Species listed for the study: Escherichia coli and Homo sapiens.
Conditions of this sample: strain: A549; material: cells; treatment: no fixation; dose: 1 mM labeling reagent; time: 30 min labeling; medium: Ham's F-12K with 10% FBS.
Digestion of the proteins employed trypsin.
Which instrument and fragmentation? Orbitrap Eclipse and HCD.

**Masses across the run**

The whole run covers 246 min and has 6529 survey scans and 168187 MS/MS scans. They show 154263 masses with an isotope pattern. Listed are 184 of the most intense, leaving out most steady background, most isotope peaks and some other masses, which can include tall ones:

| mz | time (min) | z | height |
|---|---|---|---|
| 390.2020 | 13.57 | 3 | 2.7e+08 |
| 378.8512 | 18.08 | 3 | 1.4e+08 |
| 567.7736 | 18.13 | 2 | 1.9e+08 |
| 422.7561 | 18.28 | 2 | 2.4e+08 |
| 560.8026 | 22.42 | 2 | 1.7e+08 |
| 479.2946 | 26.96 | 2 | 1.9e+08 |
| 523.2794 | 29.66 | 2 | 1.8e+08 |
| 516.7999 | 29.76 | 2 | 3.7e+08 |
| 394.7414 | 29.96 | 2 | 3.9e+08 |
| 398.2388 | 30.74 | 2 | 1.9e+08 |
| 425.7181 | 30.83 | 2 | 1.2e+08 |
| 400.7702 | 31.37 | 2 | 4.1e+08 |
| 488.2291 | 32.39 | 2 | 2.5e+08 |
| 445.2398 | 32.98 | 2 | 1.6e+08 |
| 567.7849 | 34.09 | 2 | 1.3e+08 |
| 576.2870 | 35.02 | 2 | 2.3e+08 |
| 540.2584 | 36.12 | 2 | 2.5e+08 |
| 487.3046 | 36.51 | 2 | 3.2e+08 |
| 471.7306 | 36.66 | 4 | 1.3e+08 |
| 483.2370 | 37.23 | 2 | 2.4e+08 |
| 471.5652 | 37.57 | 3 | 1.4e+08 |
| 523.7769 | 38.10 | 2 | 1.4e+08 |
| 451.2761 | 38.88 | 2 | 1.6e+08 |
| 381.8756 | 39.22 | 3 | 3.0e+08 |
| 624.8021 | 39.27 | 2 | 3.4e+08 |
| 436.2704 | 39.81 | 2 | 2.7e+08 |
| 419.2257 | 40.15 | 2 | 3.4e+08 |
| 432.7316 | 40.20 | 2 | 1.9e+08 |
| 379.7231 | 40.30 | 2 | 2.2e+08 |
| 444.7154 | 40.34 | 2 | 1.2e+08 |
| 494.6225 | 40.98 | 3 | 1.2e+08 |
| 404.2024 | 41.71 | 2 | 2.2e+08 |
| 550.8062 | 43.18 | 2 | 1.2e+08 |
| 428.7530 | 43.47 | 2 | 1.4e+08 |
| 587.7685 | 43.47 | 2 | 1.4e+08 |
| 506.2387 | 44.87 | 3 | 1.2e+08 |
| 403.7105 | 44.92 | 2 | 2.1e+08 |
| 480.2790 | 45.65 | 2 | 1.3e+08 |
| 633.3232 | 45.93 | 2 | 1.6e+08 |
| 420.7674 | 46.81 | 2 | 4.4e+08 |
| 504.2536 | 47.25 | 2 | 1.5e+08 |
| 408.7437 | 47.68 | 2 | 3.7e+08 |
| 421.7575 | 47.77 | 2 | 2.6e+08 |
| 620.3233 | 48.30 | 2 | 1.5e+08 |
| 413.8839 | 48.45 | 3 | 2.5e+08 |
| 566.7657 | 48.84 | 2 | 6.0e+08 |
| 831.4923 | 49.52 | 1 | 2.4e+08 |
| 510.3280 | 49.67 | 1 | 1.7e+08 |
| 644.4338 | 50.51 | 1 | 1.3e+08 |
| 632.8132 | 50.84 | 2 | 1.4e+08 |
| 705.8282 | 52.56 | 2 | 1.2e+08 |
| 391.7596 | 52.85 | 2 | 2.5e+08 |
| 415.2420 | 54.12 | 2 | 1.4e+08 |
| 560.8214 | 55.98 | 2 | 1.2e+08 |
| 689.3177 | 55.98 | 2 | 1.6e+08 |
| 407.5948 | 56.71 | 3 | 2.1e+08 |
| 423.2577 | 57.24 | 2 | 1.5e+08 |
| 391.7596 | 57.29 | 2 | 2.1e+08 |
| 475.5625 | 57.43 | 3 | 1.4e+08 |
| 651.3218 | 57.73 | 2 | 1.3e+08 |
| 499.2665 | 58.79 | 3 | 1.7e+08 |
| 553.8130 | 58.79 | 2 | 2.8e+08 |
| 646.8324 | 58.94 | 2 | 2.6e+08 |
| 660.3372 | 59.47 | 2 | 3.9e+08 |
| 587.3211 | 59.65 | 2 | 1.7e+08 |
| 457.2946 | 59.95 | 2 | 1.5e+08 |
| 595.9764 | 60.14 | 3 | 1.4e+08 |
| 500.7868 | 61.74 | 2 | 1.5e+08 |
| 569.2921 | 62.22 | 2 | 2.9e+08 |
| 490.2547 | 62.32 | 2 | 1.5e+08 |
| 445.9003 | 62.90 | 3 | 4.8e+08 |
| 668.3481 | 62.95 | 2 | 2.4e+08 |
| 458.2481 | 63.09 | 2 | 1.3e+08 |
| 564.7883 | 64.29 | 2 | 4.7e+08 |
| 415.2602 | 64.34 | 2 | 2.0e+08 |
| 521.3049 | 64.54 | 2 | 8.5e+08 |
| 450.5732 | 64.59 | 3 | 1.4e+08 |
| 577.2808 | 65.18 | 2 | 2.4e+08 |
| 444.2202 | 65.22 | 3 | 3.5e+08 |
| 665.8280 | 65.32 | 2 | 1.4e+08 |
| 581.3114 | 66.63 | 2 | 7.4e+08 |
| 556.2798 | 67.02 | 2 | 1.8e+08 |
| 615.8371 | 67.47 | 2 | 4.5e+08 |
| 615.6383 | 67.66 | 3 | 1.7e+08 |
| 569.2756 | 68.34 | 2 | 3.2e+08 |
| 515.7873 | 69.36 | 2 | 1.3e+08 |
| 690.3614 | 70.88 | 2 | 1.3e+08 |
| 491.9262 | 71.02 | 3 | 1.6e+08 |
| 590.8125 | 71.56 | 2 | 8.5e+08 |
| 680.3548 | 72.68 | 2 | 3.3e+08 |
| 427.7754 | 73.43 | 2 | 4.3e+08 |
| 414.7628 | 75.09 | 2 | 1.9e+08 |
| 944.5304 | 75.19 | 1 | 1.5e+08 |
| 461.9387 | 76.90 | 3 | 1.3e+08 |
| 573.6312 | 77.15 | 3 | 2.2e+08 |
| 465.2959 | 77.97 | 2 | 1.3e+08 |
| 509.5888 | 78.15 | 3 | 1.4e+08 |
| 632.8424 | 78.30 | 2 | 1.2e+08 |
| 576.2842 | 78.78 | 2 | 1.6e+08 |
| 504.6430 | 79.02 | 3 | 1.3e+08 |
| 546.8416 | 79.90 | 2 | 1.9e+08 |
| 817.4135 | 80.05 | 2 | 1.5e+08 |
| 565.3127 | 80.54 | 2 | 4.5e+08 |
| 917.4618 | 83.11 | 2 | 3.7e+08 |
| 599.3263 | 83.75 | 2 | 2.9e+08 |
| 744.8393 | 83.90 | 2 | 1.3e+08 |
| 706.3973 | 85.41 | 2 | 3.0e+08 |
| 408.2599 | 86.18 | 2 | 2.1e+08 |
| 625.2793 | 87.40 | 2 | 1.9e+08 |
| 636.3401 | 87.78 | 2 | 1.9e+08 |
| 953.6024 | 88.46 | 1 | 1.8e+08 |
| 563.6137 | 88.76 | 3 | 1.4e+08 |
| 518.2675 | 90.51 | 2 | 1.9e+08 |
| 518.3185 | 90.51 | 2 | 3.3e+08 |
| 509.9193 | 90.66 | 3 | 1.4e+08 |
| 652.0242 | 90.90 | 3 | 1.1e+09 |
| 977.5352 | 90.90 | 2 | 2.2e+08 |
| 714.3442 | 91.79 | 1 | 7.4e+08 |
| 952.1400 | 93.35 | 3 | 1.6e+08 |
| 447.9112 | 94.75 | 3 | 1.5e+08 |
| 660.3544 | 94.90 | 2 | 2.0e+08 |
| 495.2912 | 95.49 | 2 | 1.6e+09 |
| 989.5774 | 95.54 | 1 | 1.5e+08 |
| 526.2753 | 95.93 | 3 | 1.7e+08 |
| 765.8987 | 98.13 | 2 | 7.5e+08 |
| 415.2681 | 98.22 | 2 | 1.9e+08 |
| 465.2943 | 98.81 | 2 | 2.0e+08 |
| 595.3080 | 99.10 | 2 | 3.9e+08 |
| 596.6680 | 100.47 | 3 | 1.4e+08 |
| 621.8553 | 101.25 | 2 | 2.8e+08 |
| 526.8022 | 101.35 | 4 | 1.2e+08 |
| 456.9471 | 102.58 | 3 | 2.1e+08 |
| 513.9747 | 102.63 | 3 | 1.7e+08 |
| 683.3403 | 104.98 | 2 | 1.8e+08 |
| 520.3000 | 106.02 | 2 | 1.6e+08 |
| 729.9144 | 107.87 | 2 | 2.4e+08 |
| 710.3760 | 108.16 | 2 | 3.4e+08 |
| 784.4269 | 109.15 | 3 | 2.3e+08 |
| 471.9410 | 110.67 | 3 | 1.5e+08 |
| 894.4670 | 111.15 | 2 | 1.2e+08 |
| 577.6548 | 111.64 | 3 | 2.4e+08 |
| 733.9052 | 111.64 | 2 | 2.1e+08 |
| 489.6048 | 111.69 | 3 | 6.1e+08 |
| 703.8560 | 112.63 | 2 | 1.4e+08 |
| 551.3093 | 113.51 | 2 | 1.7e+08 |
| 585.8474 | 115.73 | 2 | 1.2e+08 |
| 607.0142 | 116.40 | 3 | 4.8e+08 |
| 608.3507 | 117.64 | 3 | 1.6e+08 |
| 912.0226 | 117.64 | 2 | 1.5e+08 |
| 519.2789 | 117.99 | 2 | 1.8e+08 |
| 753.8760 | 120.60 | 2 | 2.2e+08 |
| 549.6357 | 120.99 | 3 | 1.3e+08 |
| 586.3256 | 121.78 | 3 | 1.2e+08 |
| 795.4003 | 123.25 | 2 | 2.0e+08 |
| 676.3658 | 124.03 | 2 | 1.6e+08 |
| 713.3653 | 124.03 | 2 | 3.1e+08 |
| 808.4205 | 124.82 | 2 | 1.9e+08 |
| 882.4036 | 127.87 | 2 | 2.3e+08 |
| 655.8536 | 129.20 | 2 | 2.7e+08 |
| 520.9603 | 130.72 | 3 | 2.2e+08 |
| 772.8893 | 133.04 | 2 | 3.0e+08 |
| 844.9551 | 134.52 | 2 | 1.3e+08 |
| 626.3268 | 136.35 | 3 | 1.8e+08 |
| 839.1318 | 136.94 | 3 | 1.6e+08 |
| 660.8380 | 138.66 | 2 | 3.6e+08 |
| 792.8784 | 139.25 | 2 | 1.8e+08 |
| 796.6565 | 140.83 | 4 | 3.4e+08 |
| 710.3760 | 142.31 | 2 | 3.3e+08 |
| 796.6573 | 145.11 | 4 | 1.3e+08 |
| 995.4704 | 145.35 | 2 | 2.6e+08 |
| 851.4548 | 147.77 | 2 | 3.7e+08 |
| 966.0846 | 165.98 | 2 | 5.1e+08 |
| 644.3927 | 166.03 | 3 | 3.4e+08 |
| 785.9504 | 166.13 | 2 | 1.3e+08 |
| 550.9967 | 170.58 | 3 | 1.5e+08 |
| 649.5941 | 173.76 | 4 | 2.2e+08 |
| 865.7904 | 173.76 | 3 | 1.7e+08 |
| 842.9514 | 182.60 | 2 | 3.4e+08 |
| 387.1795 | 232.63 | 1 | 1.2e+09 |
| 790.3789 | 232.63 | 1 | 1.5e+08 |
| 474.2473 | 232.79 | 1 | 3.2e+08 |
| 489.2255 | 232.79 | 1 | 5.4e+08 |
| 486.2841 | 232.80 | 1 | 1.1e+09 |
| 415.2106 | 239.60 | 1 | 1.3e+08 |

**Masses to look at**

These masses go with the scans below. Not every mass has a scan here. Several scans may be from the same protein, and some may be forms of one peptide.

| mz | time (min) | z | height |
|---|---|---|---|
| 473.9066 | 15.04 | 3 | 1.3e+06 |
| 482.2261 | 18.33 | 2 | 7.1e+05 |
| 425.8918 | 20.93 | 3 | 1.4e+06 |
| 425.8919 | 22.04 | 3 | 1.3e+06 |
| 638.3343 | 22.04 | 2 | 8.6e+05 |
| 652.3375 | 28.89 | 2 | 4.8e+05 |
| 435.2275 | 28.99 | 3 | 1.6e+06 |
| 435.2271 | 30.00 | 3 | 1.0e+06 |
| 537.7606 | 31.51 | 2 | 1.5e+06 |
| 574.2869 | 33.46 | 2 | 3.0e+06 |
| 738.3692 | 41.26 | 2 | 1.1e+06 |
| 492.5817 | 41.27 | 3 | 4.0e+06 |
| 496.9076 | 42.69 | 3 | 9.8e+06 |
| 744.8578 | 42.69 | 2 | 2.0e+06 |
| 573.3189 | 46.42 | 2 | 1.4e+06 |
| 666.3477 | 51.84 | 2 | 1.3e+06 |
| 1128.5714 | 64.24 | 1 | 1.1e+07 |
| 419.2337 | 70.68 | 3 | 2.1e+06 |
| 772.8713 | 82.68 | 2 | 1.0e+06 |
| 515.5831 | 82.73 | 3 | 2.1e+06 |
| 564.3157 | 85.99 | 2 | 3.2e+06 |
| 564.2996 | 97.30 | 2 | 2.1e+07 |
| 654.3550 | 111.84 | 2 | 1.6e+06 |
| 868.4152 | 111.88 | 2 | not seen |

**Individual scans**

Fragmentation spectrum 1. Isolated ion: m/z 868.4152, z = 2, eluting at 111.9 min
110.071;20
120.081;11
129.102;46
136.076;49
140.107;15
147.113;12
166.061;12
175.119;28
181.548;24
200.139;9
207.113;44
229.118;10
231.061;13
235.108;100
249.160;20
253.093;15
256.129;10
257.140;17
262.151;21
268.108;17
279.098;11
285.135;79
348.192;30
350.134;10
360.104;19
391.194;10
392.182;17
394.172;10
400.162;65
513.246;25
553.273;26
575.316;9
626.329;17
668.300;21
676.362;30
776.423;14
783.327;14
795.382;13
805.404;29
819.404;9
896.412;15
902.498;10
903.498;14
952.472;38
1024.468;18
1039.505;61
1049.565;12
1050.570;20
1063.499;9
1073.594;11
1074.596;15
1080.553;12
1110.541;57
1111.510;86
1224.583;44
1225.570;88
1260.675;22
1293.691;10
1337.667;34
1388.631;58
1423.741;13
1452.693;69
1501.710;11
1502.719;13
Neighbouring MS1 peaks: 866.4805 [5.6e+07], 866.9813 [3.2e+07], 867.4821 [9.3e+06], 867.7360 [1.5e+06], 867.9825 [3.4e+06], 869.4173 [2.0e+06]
Assigned peaks: 120.081 Imm-F, 136.076 Imm-Y, 175.119 y1, 207.113 a2, 235.108 b2, 262.151 y2, 348.192 b3, 350.134 int. YDA, 391.194 y3, 392.182 int. LYD, 575.316 y4, 676.362 y5, 805.404 y6, 952.472 y7, 1039.505 y8, 1110.541 y9, 1225.570 y10, 1388.631 y11, 1501.710 y12, 1502.719 y12 M+1
Best candidate: YALYDASFETK[Propionyl]ESR
How sure: fairly confident, 90%
Source protein: Destrin (DSTN, P60981)

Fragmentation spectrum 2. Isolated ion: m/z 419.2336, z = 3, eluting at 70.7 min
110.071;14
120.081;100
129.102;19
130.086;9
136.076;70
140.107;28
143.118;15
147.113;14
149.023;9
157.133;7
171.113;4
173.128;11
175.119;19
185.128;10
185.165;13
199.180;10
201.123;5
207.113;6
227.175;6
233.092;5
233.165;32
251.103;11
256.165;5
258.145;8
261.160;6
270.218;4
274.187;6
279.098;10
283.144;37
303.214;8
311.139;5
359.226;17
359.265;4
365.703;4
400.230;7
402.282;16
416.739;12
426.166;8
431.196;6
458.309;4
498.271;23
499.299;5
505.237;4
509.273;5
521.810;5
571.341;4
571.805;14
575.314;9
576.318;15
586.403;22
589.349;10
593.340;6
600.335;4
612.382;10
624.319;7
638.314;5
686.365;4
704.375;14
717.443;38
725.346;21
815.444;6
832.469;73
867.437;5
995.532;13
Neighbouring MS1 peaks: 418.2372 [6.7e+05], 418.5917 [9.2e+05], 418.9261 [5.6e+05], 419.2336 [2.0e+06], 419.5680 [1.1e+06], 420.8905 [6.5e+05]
Assigned peaks: 120.081 Imm-F, 129.102 y1-H2O, 130.086 y1-NH3, 136.076 Imm-Y, 147.113 y1, 233.165 a2, 251.103 int. YD-CO, 261.160 b2, 279.098 int. YD, 283.144 int. FY-CO, 303.214 y2, 311.139 int. FY, 359.226 y5^2, 402.282 y3, 416.739 y6^2, 426.166 int. FYD, 431.196 int. DMK[Propionyl], 498.271 y7^2, 571.341 int. MK[Propionyl]VR, 571.805 y8^2, 586.403 y4, 717.443 y5, 815.444 y6-NH3, 832.469 y6, 995.532 y7
Best candidate: IFYDMK[Propionyl]VRK
How sure: fairly confident, 90%
Source protein: Destrin (DSTN, P60981)

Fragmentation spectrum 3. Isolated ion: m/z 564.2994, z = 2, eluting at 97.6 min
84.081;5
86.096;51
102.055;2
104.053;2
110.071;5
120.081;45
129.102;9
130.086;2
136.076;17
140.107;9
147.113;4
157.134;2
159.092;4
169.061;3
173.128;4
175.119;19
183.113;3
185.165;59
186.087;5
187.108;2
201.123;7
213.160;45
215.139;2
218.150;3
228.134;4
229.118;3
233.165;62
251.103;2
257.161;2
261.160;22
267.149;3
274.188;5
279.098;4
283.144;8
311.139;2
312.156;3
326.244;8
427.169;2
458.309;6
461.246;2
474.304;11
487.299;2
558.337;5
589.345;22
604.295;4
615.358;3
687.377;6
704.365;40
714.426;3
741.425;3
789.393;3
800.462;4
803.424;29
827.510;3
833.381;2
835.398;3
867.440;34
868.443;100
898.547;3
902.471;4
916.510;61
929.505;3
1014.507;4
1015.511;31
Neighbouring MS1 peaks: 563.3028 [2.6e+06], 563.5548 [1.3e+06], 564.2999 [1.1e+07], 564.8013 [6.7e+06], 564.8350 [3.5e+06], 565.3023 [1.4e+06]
Relative to scan 2, the neutral mass is about 128.09 Da lighter. Shared peaks include that scan's b2. Shifted by that mass: scan 2's y2 to 175.119 (y1 here), y3 to 274.188 (y2 here), y4 to 458.309 (y3 here), y5 to 589.345 (y4 here), y7 to 867.440 (y6 here).
Assigned peaks: 86.096 Imm-L/I, 104.053 Imm-M, 120.081 Imm-F, 136.076 Imm-Y, 175.119 y1, 233.165 a2, 257.161 y2-NH3, 261.160 b2, 274.188 y2, 458.309 y3, 589.345 y4, 867.440 y6, 1014.507 y7
Best candidate: IFYDMK[Propionyl]VR
How sure: fairly confident, 90%
Source protein: Destrin (DSTN, P60981)

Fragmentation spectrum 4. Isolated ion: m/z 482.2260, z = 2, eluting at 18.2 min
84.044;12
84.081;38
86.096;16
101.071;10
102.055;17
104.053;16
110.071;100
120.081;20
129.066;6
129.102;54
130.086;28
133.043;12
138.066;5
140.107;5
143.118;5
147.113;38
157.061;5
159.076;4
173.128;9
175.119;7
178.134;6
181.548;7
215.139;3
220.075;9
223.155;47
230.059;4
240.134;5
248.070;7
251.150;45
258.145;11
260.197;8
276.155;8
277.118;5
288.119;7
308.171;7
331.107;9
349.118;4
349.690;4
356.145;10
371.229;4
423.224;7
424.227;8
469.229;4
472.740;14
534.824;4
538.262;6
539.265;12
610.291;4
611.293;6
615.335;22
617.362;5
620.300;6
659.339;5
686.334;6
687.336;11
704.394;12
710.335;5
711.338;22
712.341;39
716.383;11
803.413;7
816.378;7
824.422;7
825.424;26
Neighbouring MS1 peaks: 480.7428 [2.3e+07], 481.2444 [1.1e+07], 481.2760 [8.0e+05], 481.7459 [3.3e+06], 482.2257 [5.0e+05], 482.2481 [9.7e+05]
Assigned peaks: 84.044 Imm-E-H2O, 84.081 Imm-K-NH3, 86.096 Imm-L/I, 102.055 Imm-E, 129.102 y1-H2O, 130.086 y1-NH3, 133.043 a1, 147.113 y1, 220.075 a2, 230.059 b2-H2O, 248.070 b2, 260.197 y2, 308.171 y5^2, 331.107 b3-H2O, 349.118 b3, 349.690 y6-H2O^2, 356.145 int. PEE, 371.229 y3-H2O, 469.229 int. PEEI, 615.335 y5, 716.383 y6, 803.413 y7
Best candidate: C[Carbamidomethyl]STPEEIK
How sure: confident, 99%
Source protein: Destrin (DSTN, P60981)

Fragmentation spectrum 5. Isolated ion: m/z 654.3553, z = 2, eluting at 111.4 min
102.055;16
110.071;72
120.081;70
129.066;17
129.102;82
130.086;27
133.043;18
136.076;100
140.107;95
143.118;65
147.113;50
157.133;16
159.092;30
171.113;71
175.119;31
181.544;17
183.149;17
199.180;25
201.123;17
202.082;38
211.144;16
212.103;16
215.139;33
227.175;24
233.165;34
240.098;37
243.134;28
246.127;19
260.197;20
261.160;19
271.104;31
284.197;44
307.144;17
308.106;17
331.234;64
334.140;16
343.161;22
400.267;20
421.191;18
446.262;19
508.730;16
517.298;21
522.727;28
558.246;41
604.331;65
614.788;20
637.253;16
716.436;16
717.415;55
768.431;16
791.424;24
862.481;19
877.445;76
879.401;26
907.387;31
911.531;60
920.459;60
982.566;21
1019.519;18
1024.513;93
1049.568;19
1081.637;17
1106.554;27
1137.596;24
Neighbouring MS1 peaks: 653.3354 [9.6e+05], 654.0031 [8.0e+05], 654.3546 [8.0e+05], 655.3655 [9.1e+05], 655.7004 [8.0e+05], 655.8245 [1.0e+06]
Assigned peaks: 120.081 Imm-F, 129.102 y1-H2O, 130.086 y1-NH3, 133.043 Imm-C(cam), 143.118 a2, 147.113 y1, 171.113 b2, 284.197 b3, 331.234 y2, 421.191 int. IFC[Carbamidomethyl], 446.262 y3, 517.298 y4, 604.331 y5, 717.415 y6, 877.445 y7, 1024.513 y8, 1137.596 y9
Best candidate: AVIFC[Carbamidomethyl]LSADK[Propionyl]K
How sure: fairly confident, 90%
Source protein: Destrin (DSTN, P60981)

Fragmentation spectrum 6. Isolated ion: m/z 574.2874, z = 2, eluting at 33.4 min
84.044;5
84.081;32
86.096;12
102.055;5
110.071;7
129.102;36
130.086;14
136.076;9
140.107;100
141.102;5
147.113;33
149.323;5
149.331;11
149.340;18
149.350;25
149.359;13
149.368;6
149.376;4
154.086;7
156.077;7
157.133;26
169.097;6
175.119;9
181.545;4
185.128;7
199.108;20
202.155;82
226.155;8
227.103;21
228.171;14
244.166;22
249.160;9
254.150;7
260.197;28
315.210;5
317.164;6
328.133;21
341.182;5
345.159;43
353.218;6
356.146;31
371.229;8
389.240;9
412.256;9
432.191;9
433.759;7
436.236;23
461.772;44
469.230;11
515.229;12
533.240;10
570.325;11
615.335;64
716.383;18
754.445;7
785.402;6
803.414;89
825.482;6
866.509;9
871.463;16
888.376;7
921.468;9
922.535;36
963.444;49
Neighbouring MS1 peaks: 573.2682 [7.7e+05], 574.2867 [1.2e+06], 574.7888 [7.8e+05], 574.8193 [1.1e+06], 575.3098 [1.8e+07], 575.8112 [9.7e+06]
Relative to scan 4, the neutral mass is about 184.12 Da heavier. Shared peaks include that scan's y1, y2, y5, y6 and y7. Moved by the same mass: that scan's b2 to 432.191 (b3 here), b3 to 533.240 (b4 here).
Assigned peaks: 84.044 Imm-E-H2O, 84.081 Imm-K-NH3, 86.096 Imm-L/I, 102.055 Imm-E, 129.102 y1-H2O, 130.086 y1-NH3, 147.113 y1, 157.133 a1, 260.197 y2, 317.164 a2, 328.133 b2-NH3, 345.159 b2, 356.146 int. PEE, 371.229 y3-H2O, 389.240 y3, 432.191 b3, 469.230 int. PEEI, 515.229 b4-H2O, 533.240 b4, 615.335 y5, 716.383 y6, 785.402 y7-H2O, 803.414 y7, 888.376 b7, 963.444 y8
Best candidate: K[Propionyl]C[Carbamidomethyl]STPEEIK
How sure: leaning, 75%
Alternative assignments: [Propionyl]-KC[Carbamidomethyl]STPEEIK [doubtful, 10%]
These differ only in where the modification sits.
Source protein: Destrin (DSTN, P60981)

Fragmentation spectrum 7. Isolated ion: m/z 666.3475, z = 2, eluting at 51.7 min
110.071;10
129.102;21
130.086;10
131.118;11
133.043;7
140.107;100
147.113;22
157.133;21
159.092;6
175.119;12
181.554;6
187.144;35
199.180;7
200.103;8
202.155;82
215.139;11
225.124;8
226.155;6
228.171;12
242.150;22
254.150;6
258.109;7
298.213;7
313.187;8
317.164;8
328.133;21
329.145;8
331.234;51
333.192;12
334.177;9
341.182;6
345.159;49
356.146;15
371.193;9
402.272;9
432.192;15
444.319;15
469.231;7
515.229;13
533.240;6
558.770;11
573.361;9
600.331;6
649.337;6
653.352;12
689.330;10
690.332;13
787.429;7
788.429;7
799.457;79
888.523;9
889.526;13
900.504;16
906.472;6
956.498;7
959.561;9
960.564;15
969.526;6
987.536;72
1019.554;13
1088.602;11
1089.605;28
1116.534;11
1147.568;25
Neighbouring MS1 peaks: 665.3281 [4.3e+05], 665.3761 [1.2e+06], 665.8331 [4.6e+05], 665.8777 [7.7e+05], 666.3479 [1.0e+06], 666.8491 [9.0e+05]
Assigned peaks: 129.102 y1-H2O, 130.086 y1-NH3, 133.043 Imm-C(cam), 147.113 y1, 157.133 a1, 317.164 a2, 328.133 b2-NH3, 331.234 y2, 345.159 b2, 356.146 int. PEE, 432.192 b3, 444.319 y3, 469.231 int. PEEI, 515.229 b4-H2O, 533.240 b4, 573.361 y4, 653.352 int. PEEIK[Propionyl], 799.457 y6, 900.504 y7, 969.526 y8-H2O, 987.536 y8, 1147.568 y9
Best candidate: K[Propionyl]C[Carbamidomethyl]STPEEIK[Propionyl]K
How sure: fairly confident, 90%
Source protein: Destrin (DSTN, P60981)

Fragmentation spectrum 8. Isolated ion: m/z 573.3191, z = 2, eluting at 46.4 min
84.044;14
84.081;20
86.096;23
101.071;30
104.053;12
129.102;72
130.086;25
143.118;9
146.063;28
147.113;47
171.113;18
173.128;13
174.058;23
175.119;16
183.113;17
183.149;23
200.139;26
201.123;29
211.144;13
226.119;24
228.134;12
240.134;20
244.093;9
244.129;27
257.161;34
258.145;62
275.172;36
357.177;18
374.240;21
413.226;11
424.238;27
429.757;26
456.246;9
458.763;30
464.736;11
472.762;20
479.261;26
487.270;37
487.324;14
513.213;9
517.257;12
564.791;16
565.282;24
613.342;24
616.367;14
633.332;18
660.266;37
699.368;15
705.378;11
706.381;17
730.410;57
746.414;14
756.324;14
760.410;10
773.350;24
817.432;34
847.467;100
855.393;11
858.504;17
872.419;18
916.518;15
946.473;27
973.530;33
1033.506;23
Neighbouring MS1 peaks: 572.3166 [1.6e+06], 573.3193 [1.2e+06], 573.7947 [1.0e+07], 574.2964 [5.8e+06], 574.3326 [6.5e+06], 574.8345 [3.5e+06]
Assigned peaks: none made
Best candidate: unknown

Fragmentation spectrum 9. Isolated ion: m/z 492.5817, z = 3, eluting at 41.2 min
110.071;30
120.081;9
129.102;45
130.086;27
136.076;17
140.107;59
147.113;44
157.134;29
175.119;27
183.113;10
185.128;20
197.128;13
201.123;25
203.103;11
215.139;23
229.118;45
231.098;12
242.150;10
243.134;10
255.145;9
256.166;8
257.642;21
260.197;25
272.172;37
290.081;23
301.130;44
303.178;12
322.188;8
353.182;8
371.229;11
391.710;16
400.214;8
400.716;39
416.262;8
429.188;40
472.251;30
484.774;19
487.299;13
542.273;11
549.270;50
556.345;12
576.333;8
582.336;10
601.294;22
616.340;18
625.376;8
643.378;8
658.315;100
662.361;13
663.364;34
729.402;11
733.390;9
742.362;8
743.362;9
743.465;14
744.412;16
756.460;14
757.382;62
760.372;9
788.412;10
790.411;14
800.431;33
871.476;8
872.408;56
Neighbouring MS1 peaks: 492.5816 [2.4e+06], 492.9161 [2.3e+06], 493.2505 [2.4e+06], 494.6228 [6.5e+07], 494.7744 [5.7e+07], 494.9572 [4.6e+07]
Assigned peaks: 110.071 Imm-H, 129.102 y1-H2O, 130.086 y1-NH3, 136.076 Imm-Y, 147.113 y1, 260.197 y2, 301.130 b2, 371.229 y3-H2O, 429.188 b3, 542.273 b4, 549.270 y4, 733.390 y5, 790.411 y6
Best candidate: YHQIGSGK[Propionyl]C[Carbamidomethyl]EIK
How sure: fairly confident, 90%
Source protein: Heterogeneous nuclear ribonucleoprotein D-like (HNRNPDL, O14979)

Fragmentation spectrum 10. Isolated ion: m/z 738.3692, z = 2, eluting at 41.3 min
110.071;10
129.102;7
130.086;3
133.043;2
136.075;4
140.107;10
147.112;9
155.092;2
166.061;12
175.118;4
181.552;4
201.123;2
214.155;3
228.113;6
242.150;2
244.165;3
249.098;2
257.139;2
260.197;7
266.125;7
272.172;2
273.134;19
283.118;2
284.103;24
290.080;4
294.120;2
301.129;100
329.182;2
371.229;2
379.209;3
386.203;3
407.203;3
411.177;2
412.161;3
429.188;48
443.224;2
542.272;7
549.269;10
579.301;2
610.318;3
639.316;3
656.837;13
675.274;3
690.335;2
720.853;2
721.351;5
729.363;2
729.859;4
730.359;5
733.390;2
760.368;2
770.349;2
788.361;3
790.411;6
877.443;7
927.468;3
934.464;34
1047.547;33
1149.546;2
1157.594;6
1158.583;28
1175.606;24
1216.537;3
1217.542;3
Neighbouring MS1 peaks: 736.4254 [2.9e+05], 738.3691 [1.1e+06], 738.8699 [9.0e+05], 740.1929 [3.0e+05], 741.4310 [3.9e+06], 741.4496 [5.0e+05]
Same neutral mass as scan 9, in a different charge state and at about the same time. Recurring here: scan 9's b2, b3, b4, y1, y2, y4, y5 and y6.
Assigned peaks: 110.071 Imm-H, 129.102 y1-H2O, 130.086 y1-NH3, 133.043 Imm-C(cam), 136.075 Imm-Y, 147.112 y1, 214.155 int. QI-CO, 242.150 int. QI, 260.197 y2, 266.125 int. HQ, 273.134 a2, 283.118 b2-H2O, 290.080 int. C[Carbamidomethyl]E, 301.129 b2, 329.182 int. SGK[Propionyl], 371.229 y3-H2O, 379.209 int. HQI, 386.203 int. QIGS, 411.177 b3-H2O, 412.161 b3-NH3, 429.188 b3, 542.272 b4, 549.269 y4, 579.301 y10-H2O^2, 656.837 y11^2, 729.363 parent-H2O^2, 729.859 parent-NH3^2, 730.359 parent-NH3^2 M+1, 733.390 y5, 790.411 y6, 877.443 y7, 927.468 b8, 934.464 y8, 1047.547 y9, 1157.594 y10-H2O, 1158.583 y10-NH3, 1175.606 y10, 1216.537 b10, 1217.542 b10 M+1
Best candidate: YHQIGSGK[Propionyl]C[Carbamidomethyl]EIK
How sure: fairly confident, 90%
Source protein: Heterogeneous nuclear ribonucleoprotein D-like (HNRNPDL, O14979)

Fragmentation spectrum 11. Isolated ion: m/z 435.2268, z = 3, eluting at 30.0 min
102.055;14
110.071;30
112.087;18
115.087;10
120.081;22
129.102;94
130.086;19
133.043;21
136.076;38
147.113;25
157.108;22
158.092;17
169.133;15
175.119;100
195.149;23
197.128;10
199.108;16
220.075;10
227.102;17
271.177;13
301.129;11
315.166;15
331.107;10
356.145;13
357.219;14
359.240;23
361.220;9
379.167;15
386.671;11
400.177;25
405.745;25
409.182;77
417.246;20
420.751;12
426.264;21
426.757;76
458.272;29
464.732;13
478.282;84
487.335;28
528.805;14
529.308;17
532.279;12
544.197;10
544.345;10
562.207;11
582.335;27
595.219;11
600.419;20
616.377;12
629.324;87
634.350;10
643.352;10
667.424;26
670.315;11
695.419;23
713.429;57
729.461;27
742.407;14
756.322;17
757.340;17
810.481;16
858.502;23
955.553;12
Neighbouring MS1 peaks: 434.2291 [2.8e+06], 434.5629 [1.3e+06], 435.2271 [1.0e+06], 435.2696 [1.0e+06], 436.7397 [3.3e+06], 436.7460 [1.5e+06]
Against scan 4, the neutral mass is about 340.22 Da heavier. Moved by the same mass, divided by the ion's charge: that scan's y1 to 487.335 (y3 here), y2 to 600.419 (y4 here), y5 to 955.553 (y7 here), y5^2 to 478.282 (y7^2 here).
Assigned peaks: 102.055 Imm-E, 112.087 Imm-R-NH3, 133.043 a1, 157.108 y1-H2O, 158.092 y1-NH3, 175.119 y1, 220.075 a2, 331.107 b3-H2O, 356.145 int. PEE, 359.240 y2, 420.751 y6-H2O^2, 478.282 y7^2, 487.335 y3, 528.805 y8^2, 529.308 y8^2 M+1, 600.419 y4, 729.461 y5, 858.502 y6, 955.553 y7
Best candidate: C[Carbamidomethyl]STPEEIKK[Propionyl]R
How sure: fairly confident, 85%
Source protein: Destrin (DSTN, P60981)

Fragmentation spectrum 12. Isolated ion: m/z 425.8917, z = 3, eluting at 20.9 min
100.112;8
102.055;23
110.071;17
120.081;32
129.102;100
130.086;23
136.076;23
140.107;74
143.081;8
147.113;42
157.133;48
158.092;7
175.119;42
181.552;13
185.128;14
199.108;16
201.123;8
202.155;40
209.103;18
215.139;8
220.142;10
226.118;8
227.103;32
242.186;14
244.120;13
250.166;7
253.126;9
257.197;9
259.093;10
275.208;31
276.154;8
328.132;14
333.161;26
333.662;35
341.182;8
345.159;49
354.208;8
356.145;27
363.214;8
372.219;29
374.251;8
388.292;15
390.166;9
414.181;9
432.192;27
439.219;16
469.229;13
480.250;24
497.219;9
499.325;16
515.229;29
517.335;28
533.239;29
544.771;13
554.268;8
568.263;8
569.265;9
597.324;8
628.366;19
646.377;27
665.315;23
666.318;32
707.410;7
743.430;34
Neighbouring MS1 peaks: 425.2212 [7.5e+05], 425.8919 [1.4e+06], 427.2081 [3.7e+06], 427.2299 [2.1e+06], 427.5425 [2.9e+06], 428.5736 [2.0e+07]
Compared with scan 7, the neutral mass is about 56.03 Da lighter. Recurring here: scan 7's b2, b3, b4 and y1. Shifted by that mass: that scan's y2 to 275.208, y3 to 388.292, y4 to 517.335, y6 to 743.430.
Assigned peaks: 102.055 Imm-E, 129.102 y1-H2O, 130.086 y1-NH3, 147.113 y1, 157.133 a1, 185.128 b1, 250.166 y4-H2O^2, 257.197 y2-H2O, 275.208 y2, 328.132 b2-NH3, 345.159 b2, 356.145 int. PEE, 363.214 y6-H2O^2, 372.219 y6^2, 388.292 y3, 414.181 b3-H2O, 432.192 b3, 469.229 int. PEEI, 499.325 y4-H2O, 515.229 b4-H2O, 517.335 y4, 533.239 b4, 597.324 int. PEEIK, 628.366 y5-H2O, 646.377 y5, 743.430 y6
Best candidate: [Propionyl]-KC[Carbamidomethyl]STPEEIKK
How sure: leaning, 75%
Alternative assignments: K[Propionyl]C[Carbamidomethyl]STPEEIKK [doubtful, 15%]
These differ only in where the modification sits.
Source protein: Destrin (DSTN, P60981)

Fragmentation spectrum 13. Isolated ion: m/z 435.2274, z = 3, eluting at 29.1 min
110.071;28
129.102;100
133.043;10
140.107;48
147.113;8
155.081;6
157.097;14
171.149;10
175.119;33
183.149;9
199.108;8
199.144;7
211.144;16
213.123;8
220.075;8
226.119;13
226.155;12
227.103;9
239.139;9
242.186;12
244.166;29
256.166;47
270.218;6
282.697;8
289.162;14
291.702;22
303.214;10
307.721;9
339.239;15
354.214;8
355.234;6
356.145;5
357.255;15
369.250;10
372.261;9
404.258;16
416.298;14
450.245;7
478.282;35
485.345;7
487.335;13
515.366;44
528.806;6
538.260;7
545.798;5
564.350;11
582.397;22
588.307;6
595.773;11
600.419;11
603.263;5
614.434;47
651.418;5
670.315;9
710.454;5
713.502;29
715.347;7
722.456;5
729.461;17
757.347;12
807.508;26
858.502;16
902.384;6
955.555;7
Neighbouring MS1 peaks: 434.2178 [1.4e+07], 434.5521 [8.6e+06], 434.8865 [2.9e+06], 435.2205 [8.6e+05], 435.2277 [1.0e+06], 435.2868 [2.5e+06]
Same precursor as scan 11. A modification may sit on another residue here, which would move the fragments between the two sites. The peaks in common include scan 11's y1, y3, y4, y5, y6, y7, y7^2 and y8^2.
Assigned peaks: 133.043 a1, 175.119 y1, 220.075 a2, 303.214 y2, 478.282 y7^2, 487.335 y3, 528.806 y8^2, 600.419 y4, 729.461 y5, 858.502 y6, 955.555 y7
Best candidate: C[Carbamidomethyl]STPEEIK[Propionyl]KR
How sure: fairly confident, 85%
Alternative assignments: C[Carbamidomethyl]STPEEIKK[Propionyl]R [doubtful, 5%]
These differ only in where the modification sits.
Source protein: Destrin (DSTN, P60981)

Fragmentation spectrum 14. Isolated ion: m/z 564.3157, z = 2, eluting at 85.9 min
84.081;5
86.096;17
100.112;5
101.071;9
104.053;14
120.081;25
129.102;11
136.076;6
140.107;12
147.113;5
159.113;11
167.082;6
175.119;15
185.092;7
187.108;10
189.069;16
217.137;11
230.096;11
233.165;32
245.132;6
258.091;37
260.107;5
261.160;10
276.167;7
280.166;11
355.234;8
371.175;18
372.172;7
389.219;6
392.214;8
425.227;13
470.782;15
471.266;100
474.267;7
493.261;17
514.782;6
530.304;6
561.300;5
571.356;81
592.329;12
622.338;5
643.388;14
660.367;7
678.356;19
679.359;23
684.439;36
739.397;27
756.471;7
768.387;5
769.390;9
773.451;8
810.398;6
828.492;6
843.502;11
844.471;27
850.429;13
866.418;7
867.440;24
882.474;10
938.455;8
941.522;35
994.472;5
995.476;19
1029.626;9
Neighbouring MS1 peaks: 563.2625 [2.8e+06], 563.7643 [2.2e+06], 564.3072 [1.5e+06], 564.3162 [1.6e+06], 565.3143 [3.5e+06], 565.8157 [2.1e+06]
Assigned peaks: 86.096 Imm-L/I, 159.113 a2, 175.119 y1, 187.108 b2, 371.175 int. PC[Carbamidomethyl]L, 471.266 y8^2, 514.782 y9^2, 571.356 y5, 684.439 y6, 844.471 y7, 941.522 y8
Best candidate: VSPC[Carbamidomethyl]LPVLSR
How sure: confident, 99%
Source protein: Importin subunit alpha-7 (KPNA6, O60684)
Another precursor seems to contribute: FLQFVTGTSK (2+), giving 147.113 y1, 261.160 b2, 389.219 b3, 392.214 y4, 493.261 y5, 592.329 y6, 739.397 y7

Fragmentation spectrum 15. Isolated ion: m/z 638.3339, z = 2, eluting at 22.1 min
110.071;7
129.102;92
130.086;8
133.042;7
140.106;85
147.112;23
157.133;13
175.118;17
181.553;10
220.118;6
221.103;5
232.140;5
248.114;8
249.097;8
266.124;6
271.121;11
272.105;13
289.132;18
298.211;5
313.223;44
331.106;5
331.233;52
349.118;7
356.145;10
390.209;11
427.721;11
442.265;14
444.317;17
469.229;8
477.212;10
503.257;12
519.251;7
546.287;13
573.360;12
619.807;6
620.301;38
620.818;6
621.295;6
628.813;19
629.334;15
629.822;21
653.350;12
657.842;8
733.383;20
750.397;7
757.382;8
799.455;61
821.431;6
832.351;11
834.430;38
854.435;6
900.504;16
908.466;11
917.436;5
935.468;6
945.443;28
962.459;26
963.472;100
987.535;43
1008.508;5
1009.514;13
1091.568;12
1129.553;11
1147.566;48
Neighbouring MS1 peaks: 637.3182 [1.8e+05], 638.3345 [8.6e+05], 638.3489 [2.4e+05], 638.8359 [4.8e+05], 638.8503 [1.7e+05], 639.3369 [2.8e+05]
Against scan 7, this peptide measures about 56.03 Da lighter. Shared peaks include scan 7's y1, y2, y3, y4, y6, y7, y8 and y9. Moved by the same mass: that scan's b2 to 289.132, b4 to 477.212.
Assigned peaks: 129.102 y1-H2O, 130.086 y1-NH3, 133.042 Imm-C(cam), 147.112 y1, 271.121 b2-H2O, 272.105 b2-NH3, 289.132 b2, 313.223 y2-H2O, 331.106 int. C[Carbamidomethyl]ST-H2O, 331.233 y2, 349.118 int. C[Carbamidomethyl]ST, 356.145 int. PEE, 444.317 y3, 469.229 int. PEEI, 477.212 b4, 573.360 y4, 629.334 parent-H2O^2, 629.822 parent-NH3^2, 653.350 int. PEEIK[Propionyl], 799.455 y6, 832.351 b7, 900.504 y7, 987.535 y8, 1129.553 b9, 1147.566 y9
Best candidate: KC[Carbamidomethyl]STPEEIK[Propionyl]K
How sure: fairly confident, 90%
Source protein: Destrin (DSTN, P60981)

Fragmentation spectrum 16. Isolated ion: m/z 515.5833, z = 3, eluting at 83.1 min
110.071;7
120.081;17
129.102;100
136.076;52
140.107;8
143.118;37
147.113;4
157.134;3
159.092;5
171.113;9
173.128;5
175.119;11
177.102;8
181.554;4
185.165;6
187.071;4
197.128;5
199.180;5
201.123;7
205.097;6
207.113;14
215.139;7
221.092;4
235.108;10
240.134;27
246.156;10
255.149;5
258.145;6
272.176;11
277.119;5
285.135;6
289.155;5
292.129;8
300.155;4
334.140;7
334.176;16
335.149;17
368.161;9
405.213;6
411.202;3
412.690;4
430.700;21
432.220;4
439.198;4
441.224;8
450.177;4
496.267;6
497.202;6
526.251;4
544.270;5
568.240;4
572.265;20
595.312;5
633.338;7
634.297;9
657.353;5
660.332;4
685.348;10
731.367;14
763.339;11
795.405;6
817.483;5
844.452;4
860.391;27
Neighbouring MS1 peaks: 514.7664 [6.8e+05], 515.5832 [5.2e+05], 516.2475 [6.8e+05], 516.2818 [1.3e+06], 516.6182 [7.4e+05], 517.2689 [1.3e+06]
Assigned peaks: 110.071 Imm-H, 120.081 Imm-F, 175.119 y1, 285.135 b2, 334.176 b6-H2O^2, 335.149 y2, 430.700 y6^2, 441.224 b4, 450.177 y3, 526.251 int. PEK[Propionyl]D, 544.270 a5, 572.265 b5, 634.297 y4, 657.353 a6, 685.348 b6, 763.339 y5, 860.391 y6
Best candidate: HFVGMLPEK[Propionyl]DC[Carbamidomethyl]R
How sure: fairly confident, 90%
Source protein: Destrin (DSTN, P60981)

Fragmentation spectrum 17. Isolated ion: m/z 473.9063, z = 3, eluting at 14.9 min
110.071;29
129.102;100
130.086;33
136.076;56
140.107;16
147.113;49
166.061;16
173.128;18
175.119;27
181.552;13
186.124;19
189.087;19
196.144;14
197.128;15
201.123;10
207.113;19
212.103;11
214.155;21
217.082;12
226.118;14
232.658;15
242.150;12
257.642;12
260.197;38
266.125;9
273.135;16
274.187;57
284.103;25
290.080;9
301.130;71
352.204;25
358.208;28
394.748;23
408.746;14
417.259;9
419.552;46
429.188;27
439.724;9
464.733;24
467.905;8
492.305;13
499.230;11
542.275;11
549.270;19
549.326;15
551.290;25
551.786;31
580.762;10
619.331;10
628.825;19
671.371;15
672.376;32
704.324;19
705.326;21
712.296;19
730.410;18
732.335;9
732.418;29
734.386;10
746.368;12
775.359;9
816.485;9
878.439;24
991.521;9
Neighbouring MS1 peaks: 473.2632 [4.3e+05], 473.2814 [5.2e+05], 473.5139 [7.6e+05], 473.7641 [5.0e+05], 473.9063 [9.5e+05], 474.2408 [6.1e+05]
Against scan 9, this peptide measures about 56.03 Da lighter. Recurring here: that scan's b2, b3, b4, y1, y2 and y4. Moved by the same mass: scan 9's y6 to 734.386.
Assigned peaks: 110.071 Imm-H, 129.102 y1-H2O, 130.086 y1-NH3, 136.076 Imm-Y, 147.113 y1, 260.197 y2, 273.135 a2, 301.130 b2, 419.552 y11^3, 429.188 b3, 439.724 y8^2, 467.905 parent-H2O^3, 542.275 b4, 549.270 y4, 551.290 y10-H2O^2, 551.786 y10-NH3^2, 580.762 b10^2, 628.825 y11^2, 734.386 y6, 878.439 y8, 991.521 y9
Best candidate: YHQIGSGKC[Carbamidomethyl]EIK
How sure: confident, 99%
Source protein: Heterogeneous nuclear ribonucleoprotein D-like (HNRNPDL, O14979)
Another precursor seems to contribute: VRVHGPGIQSGTTNKPNK (4+), giving 358.208 y3, 492.305 b4, 549.326 b5, 816.485 b8

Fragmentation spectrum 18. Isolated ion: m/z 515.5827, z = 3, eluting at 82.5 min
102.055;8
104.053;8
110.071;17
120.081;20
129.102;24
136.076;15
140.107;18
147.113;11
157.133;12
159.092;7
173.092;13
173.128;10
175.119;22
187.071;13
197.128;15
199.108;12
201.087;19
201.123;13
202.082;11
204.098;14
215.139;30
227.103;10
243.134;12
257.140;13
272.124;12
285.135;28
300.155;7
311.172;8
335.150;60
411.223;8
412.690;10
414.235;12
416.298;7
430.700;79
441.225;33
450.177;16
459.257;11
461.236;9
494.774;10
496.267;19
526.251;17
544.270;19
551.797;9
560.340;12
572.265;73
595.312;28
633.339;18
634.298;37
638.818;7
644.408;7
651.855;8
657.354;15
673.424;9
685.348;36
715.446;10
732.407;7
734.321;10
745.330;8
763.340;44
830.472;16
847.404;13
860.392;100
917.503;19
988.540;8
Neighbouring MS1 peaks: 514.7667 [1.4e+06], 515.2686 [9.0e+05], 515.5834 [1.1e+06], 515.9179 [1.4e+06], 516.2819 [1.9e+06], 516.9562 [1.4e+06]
The same precursor as scan 16. The peaks in common include that scan's b6, y1, y2, y3, y4, y5, y6 and y6^2.
Assigned peaks: 102.055 Imm-E, 104.053 Imm-M, 110.071 Imm-H, 120.081 Imm-F, 175.119 y1, 199.108 int. PE-CO, 227.103 int. PE, 257.140 a2, 285.135 b2, 300.155 int. K[Propionyl]D, 335.150 y2, 411.223 int. PEK[Propionyl], 430.700 y6^2, 441.225 b4, 450.177 y3, 526.251 int. PEK[Propionyl]D, 544.270 a5, 572.265 b5, 634.298 y4, 657.354 a6, 685.348 b6, 745.330 y5-H2O, 763.340 y5, 860.392 y6
Best candidate: HFVGMLPEK[Propionyl]DC[Carbamidomethyl]R
How sure: fairly confident, 90%
Source protein: Destrin (DSTN, P60981)

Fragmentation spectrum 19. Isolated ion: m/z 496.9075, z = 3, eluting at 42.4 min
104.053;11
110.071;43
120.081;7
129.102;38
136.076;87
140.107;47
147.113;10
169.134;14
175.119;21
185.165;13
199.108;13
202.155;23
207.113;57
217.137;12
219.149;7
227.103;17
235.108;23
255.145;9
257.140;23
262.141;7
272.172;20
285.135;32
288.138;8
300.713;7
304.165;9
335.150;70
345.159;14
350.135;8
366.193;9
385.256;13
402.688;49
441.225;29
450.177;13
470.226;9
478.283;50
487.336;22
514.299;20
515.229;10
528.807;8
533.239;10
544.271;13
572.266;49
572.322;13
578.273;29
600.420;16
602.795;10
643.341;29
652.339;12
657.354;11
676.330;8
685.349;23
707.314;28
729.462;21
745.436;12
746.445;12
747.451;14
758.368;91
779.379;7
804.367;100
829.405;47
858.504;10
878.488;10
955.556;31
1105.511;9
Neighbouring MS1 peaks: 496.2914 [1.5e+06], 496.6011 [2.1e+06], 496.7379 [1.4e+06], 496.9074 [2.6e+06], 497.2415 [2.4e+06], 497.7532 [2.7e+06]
Relative to scan 18, this peptide measures about 56.03 Da lighter. Recurring here: scan 18's b2, b4, b5, b6, y1, y2 and y3. Moved by the same mass, divided by the ion's charge: scan 18's y4 to 578.273, y5 to 707.314, y6 to 804.367, y6^2 to 402.688.
Assigned peaks: 104.053 Imm-M, 110.071 Imm-H, 120.081 Imm-F, 175.119 y1, 257.140 a2, 285.135 b2, 288.138 int. VGM, 304.165 int. FVG, 335.150 y2, 345.159 y5-H2O^2, 366.193 b3-H2O, 402.688 y6^2, 441.225 b4, 450.177 y3, 470.226 int. PEKD, 544.271 a5, 572.266 b5, 578.273 y4, 602.795 y10^2, 657.354 a6, 676.330 y11^2, 685.349 b6, 707.314 y5, 804.367 y6, 1105.511 y9
Best candidate: HFVGMLPEKDC[Carbamidomethyl]R
How sure: confident, 99%
Source protein: Destrin (DSTN, P60981)
Another precursor seems to contribute: YADEEIPR (2+), giving 235.108 b2, 272.172 y2, 350.135 b3, 385.256 y3, 514.299 y4, 643.341 y5, 758.368 y6, 829.405 y7

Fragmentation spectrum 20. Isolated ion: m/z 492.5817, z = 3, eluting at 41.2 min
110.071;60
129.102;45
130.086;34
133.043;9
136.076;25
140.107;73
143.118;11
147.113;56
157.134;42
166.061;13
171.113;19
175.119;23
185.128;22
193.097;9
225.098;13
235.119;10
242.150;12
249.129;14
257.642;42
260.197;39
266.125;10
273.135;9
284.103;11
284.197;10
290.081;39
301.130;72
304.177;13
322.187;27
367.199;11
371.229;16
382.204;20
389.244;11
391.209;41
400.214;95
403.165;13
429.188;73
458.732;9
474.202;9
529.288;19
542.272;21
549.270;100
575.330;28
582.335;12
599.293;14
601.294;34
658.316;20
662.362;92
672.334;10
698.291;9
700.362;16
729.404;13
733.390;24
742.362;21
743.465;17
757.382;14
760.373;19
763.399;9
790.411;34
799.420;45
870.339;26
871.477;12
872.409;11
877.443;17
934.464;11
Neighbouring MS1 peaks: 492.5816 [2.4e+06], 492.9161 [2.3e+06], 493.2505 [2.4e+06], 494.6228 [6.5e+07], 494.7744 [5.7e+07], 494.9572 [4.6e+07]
Same precursor as scan 9 and at about the same time. The peaks in common include that scan's b2, b3, b4, y1, y2, y4, y5 and y6.
Assigned peaks: 110.071 Imm-H, 129.102 y1-H2O, 130.086 y1-NH3, 133.043 Imm-C(cam), 136.076 Imm-Y, 147.113 y1, 260.197 y2, 273.135 a2, 301.130 b2, 367.199 y5^2, 371.229 y3-H2O, 389.244 y3, 403.165 int. C[Carbamidomethyl]EI, 429.188 b3, 458.732 y8-H2O^2, 474.202 int. K[Propionyl]C[Carbamidomethyl]E, 542.272 b4, 549.270 y4, 599.293 b5, 733.390 y5, 790.411 y6, 877.443 y7, 934.464 y8
Best candidate: YHQIGSGK[Propionyl]C[Carbamidomethyl]EIK
How sure: fairly confident, 90%
Source protein: Heterogeneous nuclear ribonucleoprotein D-like (HNRNPDL, O14979)

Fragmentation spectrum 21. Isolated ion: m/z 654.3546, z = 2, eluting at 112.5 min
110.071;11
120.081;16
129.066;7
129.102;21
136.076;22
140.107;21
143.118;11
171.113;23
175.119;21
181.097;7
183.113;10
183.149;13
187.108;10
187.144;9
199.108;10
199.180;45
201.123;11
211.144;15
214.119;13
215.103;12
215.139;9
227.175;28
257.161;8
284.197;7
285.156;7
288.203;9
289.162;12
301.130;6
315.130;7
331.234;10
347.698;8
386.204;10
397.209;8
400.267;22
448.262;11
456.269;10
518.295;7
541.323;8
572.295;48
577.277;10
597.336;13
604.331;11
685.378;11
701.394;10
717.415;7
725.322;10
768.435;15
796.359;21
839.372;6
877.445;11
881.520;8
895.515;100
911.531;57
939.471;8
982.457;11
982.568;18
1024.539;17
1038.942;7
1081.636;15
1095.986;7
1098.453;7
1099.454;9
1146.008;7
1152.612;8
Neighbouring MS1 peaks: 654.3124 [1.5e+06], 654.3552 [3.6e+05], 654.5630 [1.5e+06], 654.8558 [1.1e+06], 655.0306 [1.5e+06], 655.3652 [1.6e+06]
The same precursor as scan 5. Shared peaks include scan 5's b2, b3, y2, y5, y6 and y7.
Assigned peaks: 120.081 Imm-F, 129.102 y1-H2O, 143.118 a2, 171.113 b2, 284.197 b3, 331.234 y2, 572.295 b10-H2O^2, 604.331 y5, 717.415 y6, 877.445 y7
Best candidate: AVIFC[Carbamidomethyl]LSADK[Propionyl]K
How sure: fairly confident, 90%
Source protein: Destrin (DSTN, P60981)

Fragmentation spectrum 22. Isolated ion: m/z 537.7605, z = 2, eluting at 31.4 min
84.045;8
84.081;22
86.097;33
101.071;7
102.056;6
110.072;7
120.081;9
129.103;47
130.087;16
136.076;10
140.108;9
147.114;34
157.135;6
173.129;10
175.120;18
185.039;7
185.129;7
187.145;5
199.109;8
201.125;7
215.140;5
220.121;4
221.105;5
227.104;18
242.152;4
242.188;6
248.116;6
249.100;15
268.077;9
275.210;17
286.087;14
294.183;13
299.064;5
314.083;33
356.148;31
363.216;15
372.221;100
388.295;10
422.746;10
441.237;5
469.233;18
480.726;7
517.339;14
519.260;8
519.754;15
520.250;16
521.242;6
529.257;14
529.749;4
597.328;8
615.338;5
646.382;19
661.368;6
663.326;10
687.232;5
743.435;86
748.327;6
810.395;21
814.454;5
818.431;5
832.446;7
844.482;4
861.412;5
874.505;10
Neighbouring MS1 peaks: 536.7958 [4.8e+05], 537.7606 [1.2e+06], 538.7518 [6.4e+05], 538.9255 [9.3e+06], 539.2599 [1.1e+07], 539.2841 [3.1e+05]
Assigned peaks: 84.045 Imm-E-H2O, 84.081 Imm-K-NH3, 86.097 Imm-L/I, 102.056 Imm-E, 129.103 y1-H2O, 130.087 y1-NH3, 147.114 y1, 199.109 int. TP, 227.104 int. PE, 242.188 int. IK, 275.210 y2, 314.083 b3-H2O, 356.148 int. PEE, 363.216 y6-H2O^2, 372.221 y6^2, 388.295 y3, 422.746 y7^2, 469.233 int. PEEI, 517.339 y4, 597.328 int. PEEIK, 646.382 y5, 687.232 b6, 743.435 y6, 844.482 y7
Best candidate: C[Pyro-carbamidomethyl]STPEEIKK
How sure: leaning, 75%
Source protein: Destrin (DSTN, P60981), if the peptide is right

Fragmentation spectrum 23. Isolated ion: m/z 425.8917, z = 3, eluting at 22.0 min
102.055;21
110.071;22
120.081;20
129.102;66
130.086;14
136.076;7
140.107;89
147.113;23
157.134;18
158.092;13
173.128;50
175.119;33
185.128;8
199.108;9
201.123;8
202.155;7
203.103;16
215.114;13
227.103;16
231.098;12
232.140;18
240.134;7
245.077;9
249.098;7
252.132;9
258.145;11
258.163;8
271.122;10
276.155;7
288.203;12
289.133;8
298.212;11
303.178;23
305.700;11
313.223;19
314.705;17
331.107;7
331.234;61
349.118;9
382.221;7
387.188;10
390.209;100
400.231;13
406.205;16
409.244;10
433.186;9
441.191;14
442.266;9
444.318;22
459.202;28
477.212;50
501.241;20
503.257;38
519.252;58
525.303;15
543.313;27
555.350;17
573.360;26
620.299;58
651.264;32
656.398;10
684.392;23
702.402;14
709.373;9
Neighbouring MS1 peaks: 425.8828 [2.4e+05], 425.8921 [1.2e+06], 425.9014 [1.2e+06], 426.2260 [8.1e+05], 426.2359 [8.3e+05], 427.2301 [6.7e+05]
The same neutral mass as scan 15, in a different charge state and at about the same time. Recurring here: that scan's b2, b4, y1, y2, y3 and y4.
Assigned peaks: 102.055 Imm-E, 129.102 y1-H2O, 130.086 y1-NH3, 147.113 y1, 271.122 b2-H2O, 289.133 b2, 313.223 y2-H2O, 331.107 int. C[Carbamidomethyl]ST-H2O, 331.234 y2, 349.118 int. C[Carbamidomethyl]ST, 400.231 y6^2, 444.318 y3, 459.202 b4-H2O, 477.212 b4, 555.350 y4-H2O, 573.360 y4, 684.392 y5-H2O, 702.402 y5
Best candidate: KC[Carbamidomethyl]STPEEIK[Propionyl]K
How sure: fairly confident, 90%
Source protein: Destrin (DSTN, P60981)

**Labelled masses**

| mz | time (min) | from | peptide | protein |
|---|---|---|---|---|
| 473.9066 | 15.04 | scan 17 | YHQIGSGKC[Carbamidomethyl]EIK | HNRNPDL |
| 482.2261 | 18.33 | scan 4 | C[Carbamidomethyl]STPEEIK | DSTN |
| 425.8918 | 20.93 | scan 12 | [Propionyl]-KC[Carbamidomethyl]STPEEIKK (site uncertain) | DSTN |
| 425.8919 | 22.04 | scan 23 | KC[Carbamidomethyl]STPEEIK[Propionyl]K | DSTN |
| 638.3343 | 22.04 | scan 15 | KC[Carbamidomethyl]STPEEIK[Propionyl]K | DSTN |
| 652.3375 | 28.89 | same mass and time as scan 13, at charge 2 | C[Carbamidomethyl]STPEEIK[Propionyl]KR (site uncertain) | DSTN |
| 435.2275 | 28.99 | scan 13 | C[Carbamidomethyl]STPEEIK[Propionyl]KR (site uncertain) | DSTN |
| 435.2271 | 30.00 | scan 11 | C[Carbamidomethyl]STPEEIKK[Propionyl]R | DSTN |
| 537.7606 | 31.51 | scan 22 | C[Pyro-carbamidomethyl]STPEEIKK (uncertain) | DSTN, if the peptide is right |
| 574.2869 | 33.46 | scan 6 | K[Propionyl]C[Carbamidomethyl]STPEEIK (site uncertain) | DSTN |
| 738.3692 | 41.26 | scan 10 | YHQIGSGK[Propionyl]C[Carbamidomethyl]EIK | HNRNPDL |
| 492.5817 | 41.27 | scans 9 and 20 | YHQIGSGK[Propionyl]C[Carbamidomethyl]EIK | HNRNPDL |
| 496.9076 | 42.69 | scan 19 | HFVGMLPEKDC[Carbamidomethyl]R | DSTN |
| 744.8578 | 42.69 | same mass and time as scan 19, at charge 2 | HFVGMLPEKDC[Carbamidomethyl]R | DSTN |
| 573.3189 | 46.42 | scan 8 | unknown | - |
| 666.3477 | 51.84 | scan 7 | K[Propionyl]C[Carbamidomethyl]STPEEIK[Propionyl]K | DSTN |
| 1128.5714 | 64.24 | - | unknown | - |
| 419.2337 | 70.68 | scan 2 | IFYDMK[Propionyl]VRK | DSTN |
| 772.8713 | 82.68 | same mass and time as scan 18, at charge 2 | HFVGMLPEK[Propionyl]DC[Carbamidomethyl]R | DSTN |
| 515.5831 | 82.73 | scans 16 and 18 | HFVGMLPEK[Propionyl]DC[Carbamidomethyl]R | DSTN |
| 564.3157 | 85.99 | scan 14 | VSPC[Carbamidomethyl]LPVLSR | KPNA6 |
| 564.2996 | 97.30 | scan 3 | IFYDMK[Propionyl]VR | DSTN |
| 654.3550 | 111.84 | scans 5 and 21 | AVIFC[Carbamidomethyl]LSADK[Propionyl]K | DSTN |
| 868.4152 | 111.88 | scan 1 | YALYDASFETK[Propionyl]ESR | DSTN |

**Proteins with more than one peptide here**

- Scans 1, 2, 3, 4, 5, 6, 7, 11, 12, 13, 15, 16, 18, 19, 21 and 23: 9 peptides of Destrin (DSTN, P60981). These scans cover residues 14-32, 35-45 and 70-95 of its 165 residues. Scan 22 may belong here too.